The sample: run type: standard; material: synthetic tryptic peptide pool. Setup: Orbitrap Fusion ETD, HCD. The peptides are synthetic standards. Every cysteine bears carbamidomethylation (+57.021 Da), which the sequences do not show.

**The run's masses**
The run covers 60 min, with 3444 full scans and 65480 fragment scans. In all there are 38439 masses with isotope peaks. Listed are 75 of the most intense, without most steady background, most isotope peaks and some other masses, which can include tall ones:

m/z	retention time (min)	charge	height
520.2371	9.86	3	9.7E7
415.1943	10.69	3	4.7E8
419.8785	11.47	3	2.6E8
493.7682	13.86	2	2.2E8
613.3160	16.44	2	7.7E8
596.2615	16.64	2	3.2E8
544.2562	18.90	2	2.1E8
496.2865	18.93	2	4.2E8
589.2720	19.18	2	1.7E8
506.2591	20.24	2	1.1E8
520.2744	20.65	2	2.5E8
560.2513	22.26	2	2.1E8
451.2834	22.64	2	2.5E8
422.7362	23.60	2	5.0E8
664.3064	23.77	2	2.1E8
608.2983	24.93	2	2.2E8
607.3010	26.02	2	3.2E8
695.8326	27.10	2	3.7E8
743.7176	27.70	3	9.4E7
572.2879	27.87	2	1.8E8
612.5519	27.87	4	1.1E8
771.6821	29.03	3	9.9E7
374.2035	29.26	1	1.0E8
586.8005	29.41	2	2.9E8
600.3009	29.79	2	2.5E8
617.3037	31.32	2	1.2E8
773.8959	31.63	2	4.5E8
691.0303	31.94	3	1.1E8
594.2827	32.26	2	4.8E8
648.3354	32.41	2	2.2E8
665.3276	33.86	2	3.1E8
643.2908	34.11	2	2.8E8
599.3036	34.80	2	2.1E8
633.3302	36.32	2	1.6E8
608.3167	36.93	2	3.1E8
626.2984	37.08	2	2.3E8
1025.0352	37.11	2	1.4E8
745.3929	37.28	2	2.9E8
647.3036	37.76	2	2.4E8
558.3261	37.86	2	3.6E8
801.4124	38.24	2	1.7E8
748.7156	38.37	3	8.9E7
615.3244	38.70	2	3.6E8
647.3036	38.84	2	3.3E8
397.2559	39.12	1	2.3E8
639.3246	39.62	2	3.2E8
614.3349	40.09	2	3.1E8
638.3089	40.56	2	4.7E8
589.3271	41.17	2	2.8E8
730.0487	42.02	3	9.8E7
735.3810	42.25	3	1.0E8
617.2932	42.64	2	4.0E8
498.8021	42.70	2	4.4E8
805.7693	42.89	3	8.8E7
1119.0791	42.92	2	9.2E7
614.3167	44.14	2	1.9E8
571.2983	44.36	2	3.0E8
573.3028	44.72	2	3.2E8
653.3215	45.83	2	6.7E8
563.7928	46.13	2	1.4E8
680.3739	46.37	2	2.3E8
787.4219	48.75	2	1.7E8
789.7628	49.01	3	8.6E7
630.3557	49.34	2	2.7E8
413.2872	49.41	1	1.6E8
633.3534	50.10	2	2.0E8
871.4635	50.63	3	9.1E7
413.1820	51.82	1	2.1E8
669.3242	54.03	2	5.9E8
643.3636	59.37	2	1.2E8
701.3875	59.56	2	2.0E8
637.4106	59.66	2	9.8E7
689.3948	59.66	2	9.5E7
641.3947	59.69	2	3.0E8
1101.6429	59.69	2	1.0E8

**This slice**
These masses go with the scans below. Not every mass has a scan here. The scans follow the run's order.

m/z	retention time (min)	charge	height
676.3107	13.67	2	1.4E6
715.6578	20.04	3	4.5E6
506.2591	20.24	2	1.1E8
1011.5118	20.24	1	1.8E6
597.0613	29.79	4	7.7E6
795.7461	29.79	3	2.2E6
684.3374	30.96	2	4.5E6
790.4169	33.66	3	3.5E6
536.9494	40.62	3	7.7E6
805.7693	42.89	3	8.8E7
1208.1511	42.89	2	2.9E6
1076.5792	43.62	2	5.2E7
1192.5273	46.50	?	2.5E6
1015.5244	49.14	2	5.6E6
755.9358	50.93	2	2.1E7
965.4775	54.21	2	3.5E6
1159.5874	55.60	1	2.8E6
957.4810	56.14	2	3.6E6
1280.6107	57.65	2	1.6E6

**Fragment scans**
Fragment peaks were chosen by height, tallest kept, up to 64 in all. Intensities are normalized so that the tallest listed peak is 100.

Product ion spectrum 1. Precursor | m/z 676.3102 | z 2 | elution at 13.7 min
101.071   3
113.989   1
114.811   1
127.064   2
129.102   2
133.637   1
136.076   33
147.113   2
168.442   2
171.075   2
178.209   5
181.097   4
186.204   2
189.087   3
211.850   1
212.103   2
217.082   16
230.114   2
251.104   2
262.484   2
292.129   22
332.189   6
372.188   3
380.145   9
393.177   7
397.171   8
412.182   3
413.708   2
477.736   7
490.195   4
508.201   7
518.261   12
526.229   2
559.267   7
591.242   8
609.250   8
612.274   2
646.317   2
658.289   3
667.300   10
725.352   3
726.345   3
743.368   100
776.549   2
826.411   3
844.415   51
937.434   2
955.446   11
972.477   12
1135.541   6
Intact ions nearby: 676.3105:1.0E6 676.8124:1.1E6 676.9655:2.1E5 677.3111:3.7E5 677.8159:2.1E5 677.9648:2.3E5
Fragment ions: 147.113 [y1+ +K], 332.189 [y3+ +NA], 518.261 [y5+ +GE], 646.317 [y6+ +Q], 743.368 [y7+ +P], 372.188 [y7++], 844.415 [y8+ +T], 972.477 [y9+ +Q], 1135.541 [y10+ +Y], 217.082 [b2+ +TD], 380.145 [b3+ +Y], 508.201 [b4+ +Q], 609.250 [b5+ +T], 129.102 [y1-H2O+], 725.352 [y7-H2O+], 726.345 [y7-NH3+], 826.411 [y8-H2O+], 413.708 [y8-H2O++], 955.446 [y9-NH3+], 477.736 [y9-H2O++], 559.267 [y10-H2O++], 490.195 [b4-H2O+], 591.242 [b5-H2O+], 189.087 [a2+], 667.300 [prec-H2O++], 212.103 [int QT-H2O], 230.114 [int QT], 292.129 [int YQ], 393.177 [int YQT], 412.182 [int PQGE], 526.229 [int PQGEN], 101.071 [Imm-Q], 136.076 [Imm-Y]
Top hit: TDYQTPQGENAK - 99%

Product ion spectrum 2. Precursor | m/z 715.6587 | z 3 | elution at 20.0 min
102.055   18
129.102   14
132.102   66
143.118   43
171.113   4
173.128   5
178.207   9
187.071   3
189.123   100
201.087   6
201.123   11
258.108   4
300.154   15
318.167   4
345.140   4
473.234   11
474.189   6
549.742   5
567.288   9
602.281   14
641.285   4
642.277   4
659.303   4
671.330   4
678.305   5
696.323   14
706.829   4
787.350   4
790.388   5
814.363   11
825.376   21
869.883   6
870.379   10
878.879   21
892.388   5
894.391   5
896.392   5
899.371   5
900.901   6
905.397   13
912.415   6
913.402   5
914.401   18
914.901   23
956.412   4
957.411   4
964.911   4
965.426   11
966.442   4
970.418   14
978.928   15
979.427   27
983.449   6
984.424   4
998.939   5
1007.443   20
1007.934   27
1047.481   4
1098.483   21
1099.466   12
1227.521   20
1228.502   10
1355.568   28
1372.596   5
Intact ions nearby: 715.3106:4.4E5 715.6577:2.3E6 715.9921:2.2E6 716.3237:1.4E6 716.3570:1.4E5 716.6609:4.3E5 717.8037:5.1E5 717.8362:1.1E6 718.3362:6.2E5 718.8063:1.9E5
Fragment ions: 132.102 [y1+ +L], 189.123 [y2+ +G], 318.167 [y3+ +E], 790.388 [y8+], 1047.481 [y10+ +EQ], 201.123 [b2+ +LS], 567.288 [b5+ +TQH], 696.323 [b6+ +E], 825.376 [b7+ +E], 912.415 [b8+ +S], 983.449 [b9+ +A], 1098.483 [b10+ +D], 549.742 [b10++], 1227.521 [b11+ +E], 1355.568 [b12+ +Q], 678.305 [b12++], 814.363 [b15++ +KGS], 878.879 [b16++ +E], 914.401 [b17++ +A], 978.928 [b18++ +E], 1007.443 [b19++ +G], 171.113 [y2-H2O+], 300.154 [y3-H2O+], 913.402 [y17-H2O++], 1007.934 [y19-NH3++], 894.391 [b8-H2O+], 965.426 [b9-H2O+], 966.442 [b9-NH3+], 869.883 [b16-H2O++], 870.379 [b16-NH3++], 905.397 [b17-H2O++], 970.418 [b18-NH3++], 998.939 [b19-NH3++], 173.128 [a2+], 187.071 [int AD], 201.087 [int EA], 258.108 [int EQ], 345.140 [int GSEA], 102.055 [Imm-E], 914.901 [b17++ M+1], 979.427 [b18++ M+1]
Top hit: LSTQHEESADEQKGSEAEGL - 99%

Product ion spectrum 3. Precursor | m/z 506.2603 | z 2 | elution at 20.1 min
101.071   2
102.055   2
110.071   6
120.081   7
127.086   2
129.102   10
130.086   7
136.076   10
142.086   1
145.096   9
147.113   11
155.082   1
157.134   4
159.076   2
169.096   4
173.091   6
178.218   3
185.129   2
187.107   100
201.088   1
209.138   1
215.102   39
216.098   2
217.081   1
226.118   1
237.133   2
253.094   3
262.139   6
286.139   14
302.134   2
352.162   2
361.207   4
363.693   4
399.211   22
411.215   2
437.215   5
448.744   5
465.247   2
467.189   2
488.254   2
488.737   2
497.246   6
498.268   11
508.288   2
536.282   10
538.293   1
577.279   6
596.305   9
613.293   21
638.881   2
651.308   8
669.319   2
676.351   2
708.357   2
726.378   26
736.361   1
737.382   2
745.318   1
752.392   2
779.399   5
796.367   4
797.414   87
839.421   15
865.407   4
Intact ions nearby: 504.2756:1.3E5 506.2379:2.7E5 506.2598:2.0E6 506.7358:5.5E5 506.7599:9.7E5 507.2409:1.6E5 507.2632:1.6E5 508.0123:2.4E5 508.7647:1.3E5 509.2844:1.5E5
Fragment ions: 147.113 [y1+ +K], 262.139 [y2+ +D], 361.207 [y3+ +V], 498.268 [y4+ +H], 613.293 [y5+ +D], 726.378 [y6+ +L], 363.693 [y6++], 797.414 [y7+ +A], 448.744 [y8++ +V], 215.102 [b2+ +DV], 286.139 [b3+ +A], 651.308 [b6+ +LDH], 865.407 [b8+ +VD], 129.102 [y1-H2O+], 130.086 [y1-NH3+], 779.399 [y7-H2O+], 187.107 [a2+], 157.134 [int AL-CO], 185.129 [int AL], 209.138 [int HV-CO], 237.133 [int HV], 253.094 [int DH], 352.162 [int DHV], 437.215 [int ALDH], 465.247 [int LDHV], 467.189 [int DHVD], 110.071 [Imm-H]
Top hit: DVALDHVDK - 99%

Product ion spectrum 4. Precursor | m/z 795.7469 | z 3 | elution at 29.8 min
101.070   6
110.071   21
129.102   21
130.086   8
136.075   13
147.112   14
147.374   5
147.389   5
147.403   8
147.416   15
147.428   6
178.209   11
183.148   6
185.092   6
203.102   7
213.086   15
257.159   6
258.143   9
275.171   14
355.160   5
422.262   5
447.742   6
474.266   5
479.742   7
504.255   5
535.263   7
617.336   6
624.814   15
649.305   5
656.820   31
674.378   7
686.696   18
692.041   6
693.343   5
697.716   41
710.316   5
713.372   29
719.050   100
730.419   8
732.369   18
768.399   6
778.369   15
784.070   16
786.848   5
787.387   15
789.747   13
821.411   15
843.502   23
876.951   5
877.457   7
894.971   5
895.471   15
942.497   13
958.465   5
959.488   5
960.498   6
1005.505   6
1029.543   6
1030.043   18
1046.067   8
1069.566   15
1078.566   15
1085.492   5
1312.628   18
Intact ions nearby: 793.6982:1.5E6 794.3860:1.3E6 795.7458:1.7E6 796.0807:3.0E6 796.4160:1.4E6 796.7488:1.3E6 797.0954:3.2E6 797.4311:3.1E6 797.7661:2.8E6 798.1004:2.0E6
Fragment ions: 147.112 [y1+ +K], 275.171 [y2+ +Q], 474.266 [y4+ +AQ], 674.378 [y6+ +SL], 821.411 [y7+ +M(ox)], 958.465 [y8+ +H], 479.742 [y8++], 1312.628 [y11+ +PEQ], 656.820 [y11++], 713.372 [y12++ +L], 894.971 [y15++ +HLI], 1029.543 [y18++ +PTA], 686.696 [y18+++], 719.050 [y19+++ +P], 960.498 [b9+], 129.102 [y1-H2O+], 130.086 [y1-NH3+], 257.159 [y2-H2O+], 258.143 [y2-NH3+], 447.742 [y8-CH4SO++], 535.263 [y9-NH3++], 624.814 [y11-CH4SO++], 1069.566 [y19-NH3++], 213.086 [b2-H2O+], 942.497 [b9-H2O+], 203.102 [a2+], 789.747 [prec-H2O+++], 355.160 [int PEQ], 504.255 [int PPTAH], 617.336 [int PPTAHL], 101.070 [Imm-Q], 110.071 [Imm-H]
Top hit: ETPPTAHLILPEQHM(ox)SLAQQK - 99%

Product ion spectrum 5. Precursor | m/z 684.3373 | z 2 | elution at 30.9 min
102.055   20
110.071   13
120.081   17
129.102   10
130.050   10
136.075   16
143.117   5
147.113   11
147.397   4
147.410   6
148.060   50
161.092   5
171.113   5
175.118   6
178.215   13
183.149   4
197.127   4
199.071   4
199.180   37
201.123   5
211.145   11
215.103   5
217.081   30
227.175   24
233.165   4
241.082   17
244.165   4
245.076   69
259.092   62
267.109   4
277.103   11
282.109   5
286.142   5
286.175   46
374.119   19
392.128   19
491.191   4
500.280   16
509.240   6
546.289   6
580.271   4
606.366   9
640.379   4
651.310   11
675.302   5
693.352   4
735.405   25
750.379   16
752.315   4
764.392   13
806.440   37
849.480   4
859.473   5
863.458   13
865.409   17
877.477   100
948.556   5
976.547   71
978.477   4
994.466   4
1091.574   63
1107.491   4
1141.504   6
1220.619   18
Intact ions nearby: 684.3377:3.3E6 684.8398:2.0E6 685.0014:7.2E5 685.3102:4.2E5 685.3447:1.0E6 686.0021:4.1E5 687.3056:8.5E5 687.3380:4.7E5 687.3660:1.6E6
Fragment ions: 148.060 [y1+ +E], 277.103 [y2+ +E], 392.128 [y3+ +D], 491.191 [y4+ +V], 1141.504 [y10+], 227.175 [b2+ +LL], 606.366 [b5+ +LEH], 735.405 [b6+ +E], 806.440 [b7+ +A], 877.477 [b8+ +A], 976.547 [b9+ +V], 1091.574 [b10+ +D], 546.289 [b10++], 1220.619 [b11+ +E], 130.050 [y1-H2O+], 259.092 [y2-H2O+], 374.119 [y3-H2O+], 859.473 [b8-H2O+], 199.180 [a2+], 849.480 [a8+], 948.556 [a9+], 143.117 [int AV-CO], 171.113 [int AV], 215.103 [int VD], 217.081 [int DE-CO], 245.076 [int DE], 267.109 [int EH], 286.142 [int AVD], 509.240 [int LEHE], 102.055 [Imm-E], 110.071 [Imm-H]
Top hit: LLLEHEAAVDEE - 99%

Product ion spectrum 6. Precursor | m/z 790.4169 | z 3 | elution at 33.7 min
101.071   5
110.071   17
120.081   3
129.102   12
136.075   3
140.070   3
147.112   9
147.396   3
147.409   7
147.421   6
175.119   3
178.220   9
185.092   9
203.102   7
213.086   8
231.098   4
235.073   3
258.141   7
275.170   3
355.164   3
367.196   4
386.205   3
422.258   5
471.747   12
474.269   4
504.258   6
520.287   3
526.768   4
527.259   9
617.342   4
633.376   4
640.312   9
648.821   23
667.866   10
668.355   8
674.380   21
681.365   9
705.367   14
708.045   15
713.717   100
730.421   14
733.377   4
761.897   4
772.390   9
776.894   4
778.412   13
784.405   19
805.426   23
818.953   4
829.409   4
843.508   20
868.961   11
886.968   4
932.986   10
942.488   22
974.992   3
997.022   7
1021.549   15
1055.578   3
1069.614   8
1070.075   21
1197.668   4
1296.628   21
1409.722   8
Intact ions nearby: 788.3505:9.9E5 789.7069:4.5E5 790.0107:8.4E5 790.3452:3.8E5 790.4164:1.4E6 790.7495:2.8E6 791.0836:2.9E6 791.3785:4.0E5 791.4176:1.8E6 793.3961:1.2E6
Relative to scan 4, this peptide measures about 15.99 Da lighter. The peaks in common include that scan's y1+, y2+, y4+ and y6+. Shifted by that mass, divided by the ion's charge: that scan's y7+ to 805.426, y8+ to 942.488, y8++ to 471.747, y11+ to 1296.628, y11++ to 648.821.
Fragment ions: 147.112 [y1+ +K], 275.170 [y2+ +Q], 474.269 [y4+ +AQ], 674.380 [y6+ +SL], 805.426 [y7+ +M], 942.488 [y8+ +H], 471.747 [y8++], 1296.628 [y11+ +PEQ], 648.821 [y11++], 1409.722 [y12+ +L], 705.367 [y12++], 761.897 [y13++ +I], 886.968 [y15++ +HL], 1021.549 [y18++ +PTA], 681.365 [y18+++], 1070.075 [y19++ +P], 713.717 [y19+++], 231.098 [b2+ +ET], 129.102 [y1-H2O+], 258.141 [y2-NH3+], 386.205 [y3-NH3+], 526.768 [y9-H2O++], 527.259 [y9-NH3++], 640.312 [y11-NH3++], 213.086 [b2-H2O+], 829.409 [b8-H2O+], 1055.578 [b10-H2O+], 974.992 [b18-H2O++], 203.102 [a2+], 784.405 [prec-H2O+++], 355.164 [int PEQ], 367.196 [int PPTA], 504.258 [int PPTAH], 520.287 [int PTAHL], 617.342 [int PPTAHL], 633.376 [int PTAHLI], 101.071 [Imm-Q], 110.071 [Imm-H]
Top hit: ETPPTAHLILPEQHMSLAQQK - 99%

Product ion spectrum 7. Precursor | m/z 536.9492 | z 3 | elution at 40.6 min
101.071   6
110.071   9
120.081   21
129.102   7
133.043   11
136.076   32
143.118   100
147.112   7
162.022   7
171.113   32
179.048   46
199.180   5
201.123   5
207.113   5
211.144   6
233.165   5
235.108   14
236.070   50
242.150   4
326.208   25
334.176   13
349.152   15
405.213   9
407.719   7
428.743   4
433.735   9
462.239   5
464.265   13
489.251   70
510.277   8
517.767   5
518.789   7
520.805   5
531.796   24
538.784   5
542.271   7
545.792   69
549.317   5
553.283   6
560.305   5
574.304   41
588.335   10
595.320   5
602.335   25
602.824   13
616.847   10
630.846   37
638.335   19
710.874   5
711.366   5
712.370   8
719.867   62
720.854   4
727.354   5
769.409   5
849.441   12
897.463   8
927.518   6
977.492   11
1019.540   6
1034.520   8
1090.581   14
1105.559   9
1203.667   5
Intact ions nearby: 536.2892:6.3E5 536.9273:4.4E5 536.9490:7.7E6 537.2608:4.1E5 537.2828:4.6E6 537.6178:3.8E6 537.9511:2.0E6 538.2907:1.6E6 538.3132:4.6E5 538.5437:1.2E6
Fragment ions: 179.048 [y1+ +C], 236.070 [y2+ +G], 349.152 [y3+ +L], 462.239 [y4+ +L], 727.354 [y6+ +HQ], 897.463 [y8+ +GL], 1034.520 [y9+ +H], 517.767 [y9++], 1105.559 [y10+ +A], 553.283 [y10++], 638.335 [y12++ +AV], 719.867 [y13++ +Y], 171.113 [b2+ +AV], 334.176 [b3+ +Y], 405.213 [b4+ +A], 712.370 [b7+ +VAH], 1019.540 [b10+ +GLH], 510.277 [b10++], 574.304 [b11++ +Q], 630.846 [b12++ +L], 143.118 [a2+], 207.113 [int YA-CO], 235.108 [int YA], 242.150 [int QL], 101.071 [Imm-Q], 110.071 [Imm-H], 133.043 [Imm-C(cam)], 136.076 [Imm-Y]
Top hit: AVYAVAHGLHQLLGC - 99%

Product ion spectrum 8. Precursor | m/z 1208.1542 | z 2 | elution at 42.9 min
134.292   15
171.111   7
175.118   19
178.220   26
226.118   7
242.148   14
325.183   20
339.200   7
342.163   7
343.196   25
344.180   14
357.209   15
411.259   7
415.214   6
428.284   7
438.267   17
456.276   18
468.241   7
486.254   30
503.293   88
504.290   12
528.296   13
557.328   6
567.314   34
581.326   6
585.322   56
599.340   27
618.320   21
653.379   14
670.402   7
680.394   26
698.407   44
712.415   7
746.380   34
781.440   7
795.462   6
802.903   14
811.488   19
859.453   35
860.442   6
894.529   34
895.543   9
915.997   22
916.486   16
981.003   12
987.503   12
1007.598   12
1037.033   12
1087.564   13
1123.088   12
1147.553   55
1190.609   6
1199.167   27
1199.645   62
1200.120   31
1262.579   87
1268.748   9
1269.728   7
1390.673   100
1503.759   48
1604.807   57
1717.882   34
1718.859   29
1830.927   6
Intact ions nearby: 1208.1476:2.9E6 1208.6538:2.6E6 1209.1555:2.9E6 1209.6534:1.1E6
Fragment ions: 175.118 [y1+ +R], 503.293 [y4+ +SQL], 618.320 [y5+ +D], 746.380 [y6+ +Q], 859.453 [y7+ +I], 987.503 [y8+ +Q], 1147.553 [y9+ +C], 1262.579 [y10+ +D], 1390.673 [y11+ +K], 1503.759 [y12+ +L], 1604.807 [y13+ +T], 802.903 [y13++], 1717.882 [y14+ +L], 1830.927 [y15+ +I], 915.997 [y15++], 1037.033 [y17++ +LE], 1087.564 [y18++ +T], 1123.088 [y19++ +A], 171.111 [b2+ +VA], 242.148 [b3+ +A], 343.196 [b4+ +T], 456.276 [b5+ +L], 585.322 [b6+ +E], 698.407 [b7+ +I], 811.488 [b8+ +L], 1268.748 [b12+], 486.254 [y4-NH3+], 325.183 [b4-H2O+], 438.267 [b5-H2O+], 567.314 [b6-H2O+], 680.394 [b7-H2O+], 894.529 [b9-H2O+], 1007.598 [b10-H2O+], 428.284 [a5+], 557.328 [a6+], 670.402 [a7+], 1199.167 [prec-H2O++], 1199.645 [prec-NH3++], 344.180 [int TLE], 357.209 [int LKD], 415.214 [int ATLE], 504.290 [y4+ M+1], 860.442 [y7+ M+1], 895.543 [b9-H2O+ M+1], 916.486 [y15++ M+1], 1718.859 [y14+ M+1]
Top hit: VAATLEILTLKDCQIQDSQLR - 99%

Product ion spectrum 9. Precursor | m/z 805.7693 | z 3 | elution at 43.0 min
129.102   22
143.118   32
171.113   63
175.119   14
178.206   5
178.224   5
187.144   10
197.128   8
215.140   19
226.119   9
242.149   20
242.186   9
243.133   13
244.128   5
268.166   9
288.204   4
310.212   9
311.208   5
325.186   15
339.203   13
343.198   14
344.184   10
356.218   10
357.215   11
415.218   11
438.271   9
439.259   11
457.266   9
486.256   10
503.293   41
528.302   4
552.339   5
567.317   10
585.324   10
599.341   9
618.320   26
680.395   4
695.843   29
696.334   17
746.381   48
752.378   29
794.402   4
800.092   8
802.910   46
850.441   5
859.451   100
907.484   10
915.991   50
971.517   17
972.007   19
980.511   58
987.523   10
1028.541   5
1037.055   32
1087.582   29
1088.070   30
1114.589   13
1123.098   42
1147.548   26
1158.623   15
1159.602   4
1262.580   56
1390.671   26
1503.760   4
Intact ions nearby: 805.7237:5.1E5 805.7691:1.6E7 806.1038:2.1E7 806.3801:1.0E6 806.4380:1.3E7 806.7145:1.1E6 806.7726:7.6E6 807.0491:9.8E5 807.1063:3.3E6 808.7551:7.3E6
Same neutral mass as scan 8, at another charge and at about the same time. Recurring here: that scan's y10+, y11+, y12+, y13++, y15++, y17++, y18++ and y19++.
Fragment ions: 175.119 [y1+ +R], 288.204 [y2+ +L], 503.293 [y4+ +SQ], 618.320 [y5+ +D], 746.381 [y6+ +Q], 987.523 [y8+ +QI], 1147.548 [y9+ +C], 1262.580 [y10+ +D], 1390.671 [y11+ +K], 695.843 [y11++], 1503.760 [y12+ +L], 752.378 [y12++], 802.910 [y13++ +T], 915.991 [y15++ +IL], 980.511 [y16++ +E], 1037.055 [y17++ +L], 1087.582 [y18++ +T], 1123.098 [y19++ +A], 1158.623 [y20++ +A], 171.113 [b2+ +VA], 242.149 [b3+ +A], 343.198 [b4+ +T], 585.324 [b6+ +LE], 794.402 [y13-NH3++], 850.441 [y14-H2O++], 907.484 [y15-NH3++], 971.517 [y16-H2O++], 972.007 [y16-NH3++], 1028.541 [y17-NH3++], 1114.589 [y19-NH3++], 325.186 [b4-H2O+], 438.271 [b5-H2O+], 567.317 [b6-H2O+], 680.395 [b7-H2O+], 143.118 [a2+], 800.092 [prec-NH3+++], 187.144 [int TL-CO], 197.128 [int TL-H2O], 215.140 [int TL], 242.186 [int LK], 243.133 [int LE], 244.128 [int KD], 344.184 [int TLE], 356.218 [int LEI], 357.215 [int LKD], 415.218 [int ATLE], 457.266 [int TLEI], 696.334 [y11++ M+1], 1088.070 [y18++ M+1]
Top hit: VAATLEILTLKDCQIQDSQLR - 99%

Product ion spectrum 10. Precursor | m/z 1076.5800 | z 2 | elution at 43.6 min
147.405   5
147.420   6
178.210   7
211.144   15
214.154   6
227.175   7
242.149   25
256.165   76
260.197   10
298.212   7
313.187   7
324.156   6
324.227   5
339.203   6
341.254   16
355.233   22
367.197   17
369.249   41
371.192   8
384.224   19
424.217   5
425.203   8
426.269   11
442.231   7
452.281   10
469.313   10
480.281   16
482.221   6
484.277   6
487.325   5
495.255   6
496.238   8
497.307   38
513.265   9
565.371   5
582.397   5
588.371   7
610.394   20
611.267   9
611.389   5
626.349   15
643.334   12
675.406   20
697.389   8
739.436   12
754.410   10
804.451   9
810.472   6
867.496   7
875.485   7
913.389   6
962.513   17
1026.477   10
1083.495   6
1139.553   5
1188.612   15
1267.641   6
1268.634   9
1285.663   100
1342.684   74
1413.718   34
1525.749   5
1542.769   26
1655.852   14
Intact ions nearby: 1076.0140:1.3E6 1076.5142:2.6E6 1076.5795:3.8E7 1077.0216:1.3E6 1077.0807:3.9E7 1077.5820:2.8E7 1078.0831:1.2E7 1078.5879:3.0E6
Fragment ions: 260.197 [y2+ +LK], 487.325 [y4+ +NI], 588.371 [y5+ +T], 675.406 [y6+ +S], 804.451 [y7+ +E], 875.485 [y8+ +A], 962.513 [y9+ +S], 1188.612 [y11+ +PE], 1285.663 [y12+ +P], 643.334 [y12++], 1342.684 [y13+ +G], 1413.718 [y14+ +A], 1542.769 [y15+ +E], 1655.852 [y16+ +I], 256.165 [b3+ +AAL], 369.249 [b4+ +L], 497.307 [b5+ +Q], 610.394 [b6+ +I], 739.436 [b7+ +E], 810.472 [b8+ +A], 867.496 [b9+ +G], 469.313 [y4-H2O+], 1267.641 [y12-H2O+], 1268.634 [y12-NH3+], 1525.749 [y15-NH3+], 480.281 [b5-NH3+], 341.254 [a4+], 582.397 [a6+], 214.154 [int LQ-CO], 227.175 [int LL], 242.149 [int LQ], 298.212 [int ALL], 324.156 [int PPE], 355.233 [int LLQ], 371.192 [int QIE], 426.269 [int ALLQ], 442.231 [int QIEA], 482.221 [int PPESA], 484.277 [int LQIE], 611.267 [int PPESAE], 611.389 [b6+ M+1]
Top hit: AALLQIEAGPPESAESTNILK - 99%

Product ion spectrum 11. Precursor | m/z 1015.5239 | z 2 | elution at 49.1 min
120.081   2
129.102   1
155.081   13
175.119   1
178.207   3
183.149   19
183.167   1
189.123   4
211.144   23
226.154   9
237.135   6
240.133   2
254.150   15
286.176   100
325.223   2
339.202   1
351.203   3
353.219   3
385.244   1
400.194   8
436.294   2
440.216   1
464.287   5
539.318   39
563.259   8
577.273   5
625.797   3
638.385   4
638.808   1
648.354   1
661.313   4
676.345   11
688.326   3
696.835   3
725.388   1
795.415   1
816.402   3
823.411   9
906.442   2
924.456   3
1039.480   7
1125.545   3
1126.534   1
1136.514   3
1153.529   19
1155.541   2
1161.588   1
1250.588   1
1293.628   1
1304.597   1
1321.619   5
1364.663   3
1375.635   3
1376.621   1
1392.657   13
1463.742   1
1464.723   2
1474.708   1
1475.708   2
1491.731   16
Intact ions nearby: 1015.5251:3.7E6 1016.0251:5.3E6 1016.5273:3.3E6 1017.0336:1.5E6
Fragment ions: 189.123 [y2+ +LG], 286.176 [y3+ +P], 385.244 [y4+ +V], 539.318 [y6+ +PG], 638.385 [y7+ +V], 237.135 [b2+ +VH], 400.194 [b3+ +Y], 563.259 [b4+ +Y], 676.345 [b5+ +I], 823.411 [b6+ +F], 924.456 [b7+ +T], 1039.480 [b8+ +D], 1153.529 [b9+ +N], 577.273 [b9++], 1250.588 [b10+ +P], 625.797 [b10++], 1321.619 [b11+ +A], 661.313 [b11++], 1392.657 [b12+ +A], 696.835 [b12++], 1491.731 [b13+ +V], 906.442 [b7-H2O+], 1136.514 [b9-NH3+], 1304.597 [b11-NH3+], 1375.635 [b12-NH3+], 688.326 [b12-NH3++], 1474.708 [b13-NH3+], 648.354 [a5+], 795.415 [a6+], 1125.545 [a9+], 1293.628 [a11+], 1364.663 [a12+], 1463.742 [a13+], 155.081 [int PG], 183.149 [int PL-CO], 211.144 [int PL], 240.133 [int PAA], 254.150 [int VPG], 339.202 [int PAAV], 351.203 [int PGVP], 353.219 [int VPGV], 440.216 [int YYI], 464.287 [int PGVPL], 120.081 [Imm-F], 1126.534 [a9+ M+1], 1376.621 [b12-NH3+ M+1], 1464.723 [a13+ M+1], 1475.708 [b13-NH3+ M+1]
Top hit: VHYYIFTDNPAAVPGVPLG - 99%

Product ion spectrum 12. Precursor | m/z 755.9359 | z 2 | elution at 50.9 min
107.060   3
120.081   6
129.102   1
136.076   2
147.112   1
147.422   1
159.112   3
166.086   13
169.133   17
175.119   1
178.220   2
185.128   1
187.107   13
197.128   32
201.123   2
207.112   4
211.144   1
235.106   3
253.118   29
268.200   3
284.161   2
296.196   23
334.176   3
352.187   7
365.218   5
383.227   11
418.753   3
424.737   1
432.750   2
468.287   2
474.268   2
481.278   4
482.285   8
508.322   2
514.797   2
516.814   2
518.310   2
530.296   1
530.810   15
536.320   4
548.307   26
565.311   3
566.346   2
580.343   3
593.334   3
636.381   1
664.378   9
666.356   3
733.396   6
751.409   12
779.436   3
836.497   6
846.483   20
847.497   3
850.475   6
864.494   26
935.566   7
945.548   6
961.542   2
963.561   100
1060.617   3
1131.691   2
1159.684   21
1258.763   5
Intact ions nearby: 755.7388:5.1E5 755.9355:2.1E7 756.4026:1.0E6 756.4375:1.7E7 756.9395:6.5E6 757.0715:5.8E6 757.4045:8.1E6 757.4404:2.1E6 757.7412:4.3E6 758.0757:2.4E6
Fragment ions: 166.086 [y1+ +F], 253.118 [y2+ +S], 352.187 [y3+ +V], 548.307 [y5+ +PV], 847.497 [y8+ +SLV], 185.128 [b2+ +IA], 536.320 [b5+ +LTH], 664.378 [b7+ +GA], 751.409 [b8+ +S], 864.494 [b9+ +L], 432.750 [b9++], 963.561 [b10+ +V], 482.285 [b10++], 1060.617 [b11+ +P], 530.810 [b11++], 1159.684 [b12+ +V], 580.343 [b12++], 235.106 [y2-H2O+], 334.176 [y3-H2O+], 530.296 [y5-H2O+], 518.310 [b5-H2O+], 733.396 [b8-H2O+], 846.483 [b9-H2O+], 945.548 [b10-H2O+], 508.322 [a5+], 636.381 [a7+], 836.497 [a9+], 935.566 [a10+], 1131.691 [a12+], 159.112 [int VS-CO], 169.133 [int VP-CO], 187.107 [int VS], 197.128 [int VP], 201.123 [int SL], 296.196 [int VPV], 383.227 [int PVVS], 120.081 [Imm-F]
Top hit: IALTHGASLVPVVSF - 99%

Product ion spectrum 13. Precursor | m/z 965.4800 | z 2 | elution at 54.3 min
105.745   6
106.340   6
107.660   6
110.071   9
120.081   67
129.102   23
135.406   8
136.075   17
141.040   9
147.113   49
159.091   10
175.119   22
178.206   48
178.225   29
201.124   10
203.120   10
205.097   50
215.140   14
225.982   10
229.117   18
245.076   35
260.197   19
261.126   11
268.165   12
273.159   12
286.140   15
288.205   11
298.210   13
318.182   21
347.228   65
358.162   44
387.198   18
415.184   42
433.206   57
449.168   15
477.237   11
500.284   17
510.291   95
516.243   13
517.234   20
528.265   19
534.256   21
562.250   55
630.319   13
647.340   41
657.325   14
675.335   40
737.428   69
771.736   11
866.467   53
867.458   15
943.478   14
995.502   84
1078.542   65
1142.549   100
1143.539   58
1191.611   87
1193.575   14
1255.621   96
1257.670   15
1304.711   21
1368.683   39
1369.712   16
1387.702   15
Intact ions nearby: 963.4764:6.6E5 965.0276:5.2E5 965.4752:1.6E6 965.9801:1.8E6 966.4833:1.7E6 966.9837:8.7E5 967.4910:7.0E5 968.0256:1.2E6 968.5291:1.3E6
Fragment ions: 147.113 [y1+ +K], 260.197 [y2+ +L], 347.228 [y3+ +S], 510.291 [y4+ +Y], 737.428 [y7+ +GGI], 866.467 [y8+ +E], 995.502 [y9+ +E], 1142.549 [y10+ +M(ox)], 1255.621 [y11+ +L], 205.097 [b2+ +FG], 318.182 [b3+ +L], 433.206 [b4+ +D], 562.250 [b5+ +E], 675.335 [b6+ +I], 129.102 [y1-H2O+], 1078.542 [y10-CH4SO+], 1191.611 [y11-CH4SO+], 1304.711 [y12-CH4SO+], 657.325 [b6-H2O+], 534.256 [a5+], 647.340 [a6+], 201.124 [int SL], 229.117 [int LD], 245.076 [int DE], 261.126 [int LM(ox)], 286.140 [int GLD], 358.162 [int LDE], 415.184 [int GLDE], 120.081 [Imm-F], 136.075 [Imm-Y], 867.458 [y8+ M+1], 1143.539 [y10+ M+1]
Top hit: FGLDEILM(ox)EEGGIYSLK - 99%

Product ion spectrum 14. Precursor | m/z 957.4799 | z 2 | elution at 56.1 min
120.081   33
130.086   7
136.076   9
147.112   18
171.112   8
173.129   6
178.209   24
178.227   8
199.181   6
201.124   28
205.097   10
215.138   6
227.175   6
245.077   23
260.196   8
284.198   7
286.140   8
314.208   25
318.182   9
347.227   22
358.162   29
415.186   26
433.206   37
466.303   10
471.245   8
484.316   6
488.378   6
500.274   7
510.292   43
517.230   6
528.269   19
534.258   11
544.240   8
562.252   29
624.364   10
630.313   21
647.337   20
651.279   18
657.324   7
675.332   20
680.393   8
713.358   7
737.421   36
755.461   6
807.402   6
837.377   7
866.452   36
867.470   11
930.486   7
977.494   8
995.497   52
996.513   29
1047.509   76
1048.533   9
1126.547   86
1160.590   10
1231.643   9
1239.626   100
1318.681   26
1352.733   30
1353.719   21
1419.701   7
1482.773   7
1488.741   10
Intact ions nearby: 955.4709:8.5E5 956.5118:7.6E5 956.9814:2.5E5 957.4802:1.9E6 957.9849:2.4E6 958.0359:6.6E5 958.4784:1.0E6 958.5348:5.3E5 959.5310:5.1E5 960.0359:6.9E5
Against scan 13, this peptide measures about 16.00 Da lighter. Shared peaks include that scan's b6+, y1+, y2+, y3+, y4+, y7+, y8+ and y9+. Moved by the same mass: scan 13's y10+ to 1126.547, y11+ to 1239.626.
Fragment ions: 147.112 [y1+ +K], 260.196 [y2+ +L], 347.227 [y3+ +S], 510.292 [y4+ +Y], 680.393 [y6+ +GI], 737.421 [y7+ +G], 866.452 [y8+ +E], 995.497 [y9+ +E], 1126.547 [y10+ +M], 1239.626 [y11+ +L], 1352.733 [y12+ +I], 205.097 [b2+ +FG], 318.182 [b3+ +L], 433.206 [b4+ +D], 562.252 [b5+ +E], 675.332 [b6+ +I], 130.086 [y1-NH3+], 977.494 [y9-H2O+], 415.186 [b4-H2O+], 544.240 [b5-H2O+], 657.324 [b6-H2O+], 534.258 [a5+], 647.337 [a6+], 171.112 [int GL], 173.129 [int SL-CO], 199.181 [int IL-CO], 201.124 [int SL], 227.175 [int IL], 245.077 [int DE], 286.140 [int GLD], 358.162 [int LDE], 471.245 [int LDEI], 120.081 [Imm-F], 136.076 [Imm-Y], 996.513 [y9+ M+1], 1353.719 [y12+ M+1]
Top hit: FGLDEILMEEGGIYSLK - 99%

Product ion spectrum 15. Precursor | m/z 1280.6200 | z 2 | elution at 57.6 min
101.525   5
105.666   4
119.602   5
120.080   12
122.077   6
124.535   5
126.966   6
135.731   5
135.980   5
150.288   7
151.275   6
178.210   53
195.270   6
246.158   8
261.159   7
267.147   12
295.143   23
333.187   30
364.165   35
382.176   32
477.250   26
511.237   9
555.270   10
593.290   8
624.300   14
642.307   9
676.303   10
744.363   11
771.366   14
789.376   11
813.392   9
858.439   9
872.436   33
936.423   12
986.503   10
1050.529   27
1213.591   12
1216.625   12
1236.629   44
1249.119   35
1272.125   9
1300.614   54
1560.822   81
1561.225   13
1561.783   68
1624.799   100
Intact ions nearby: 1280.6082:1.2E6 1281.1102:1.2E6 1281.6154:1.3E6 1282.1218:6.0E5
Fragment ions: 246.158 [y2+ +AR], 333.187 [y3+ +S], 1050.529 [y10+], 1213.591 [y11+ +Y], 1300.614 [y12+ +S], 1624.799 [y15+ +PQV], 295.143 [b2+ +FF], 382.176 [b3+ +S], 676.303 [b5+ +FF], 789.376 [b6+ +L], 936.423 [b7+ +M(ox)], 1236.629 [y12-CH4SO+], 642.307 [y12-NH3++], 364.165 [b3-H2O+], 511.237 [b4-H2O+], 771.366 [b6-H2O+], 872.436 [b7-CH4SO+], 267.147 [a2+], 1272.125 [prec-NH3++], 261.159 [int FL], 555.270 [int FFLM(ox)], 120.080 [Imm-F]
Top hit: FFSFFLM(ox)PQVSYGASM(ox)ELLSAR - 90%

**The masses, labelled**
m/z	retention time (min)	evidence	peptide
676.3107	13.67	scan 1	TDYQTPQGENAK
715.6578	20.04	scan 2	LSTQHEESADEQKGSEAEGL
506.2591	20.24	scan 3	DVALDHVDK
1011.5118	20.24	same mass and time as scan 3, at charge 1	DVALDHVDK
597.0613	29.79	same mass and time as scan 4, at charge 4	ETPPTAHLILPEQHM(ox)SLAQQK
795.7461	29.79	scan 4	ETPPTAHLILPEQHM(ox)SLAQQK
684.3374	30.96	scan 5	LLLEHEAAVDEE
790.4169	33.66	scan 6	ETPPTAHLILPEQHMSLAQQK
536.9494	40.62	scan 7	AVYAVAHGLHQLLGC
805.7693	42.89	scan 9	VAATLEILTLKDCQIQDSQLR
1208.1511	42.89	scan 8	VAATLEILTLKDCQIQDSQLR
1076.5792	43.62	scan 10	AALLQIEAGPPESAESTNILK
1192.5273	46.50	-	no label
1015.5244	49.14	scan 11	VHYYIFTDNPAAVPGVPLG
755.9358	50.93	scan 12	IALTHGASLVPVVSF
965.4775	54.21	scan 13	FGLDEILM(ox)EEGGIYSLK
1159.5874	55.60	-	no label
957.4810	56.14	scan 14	FGLDEILMEEGGIYSLK
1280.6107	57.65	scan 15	FFSFFLM(ox)PQVSYGASM(ox)ELLSAR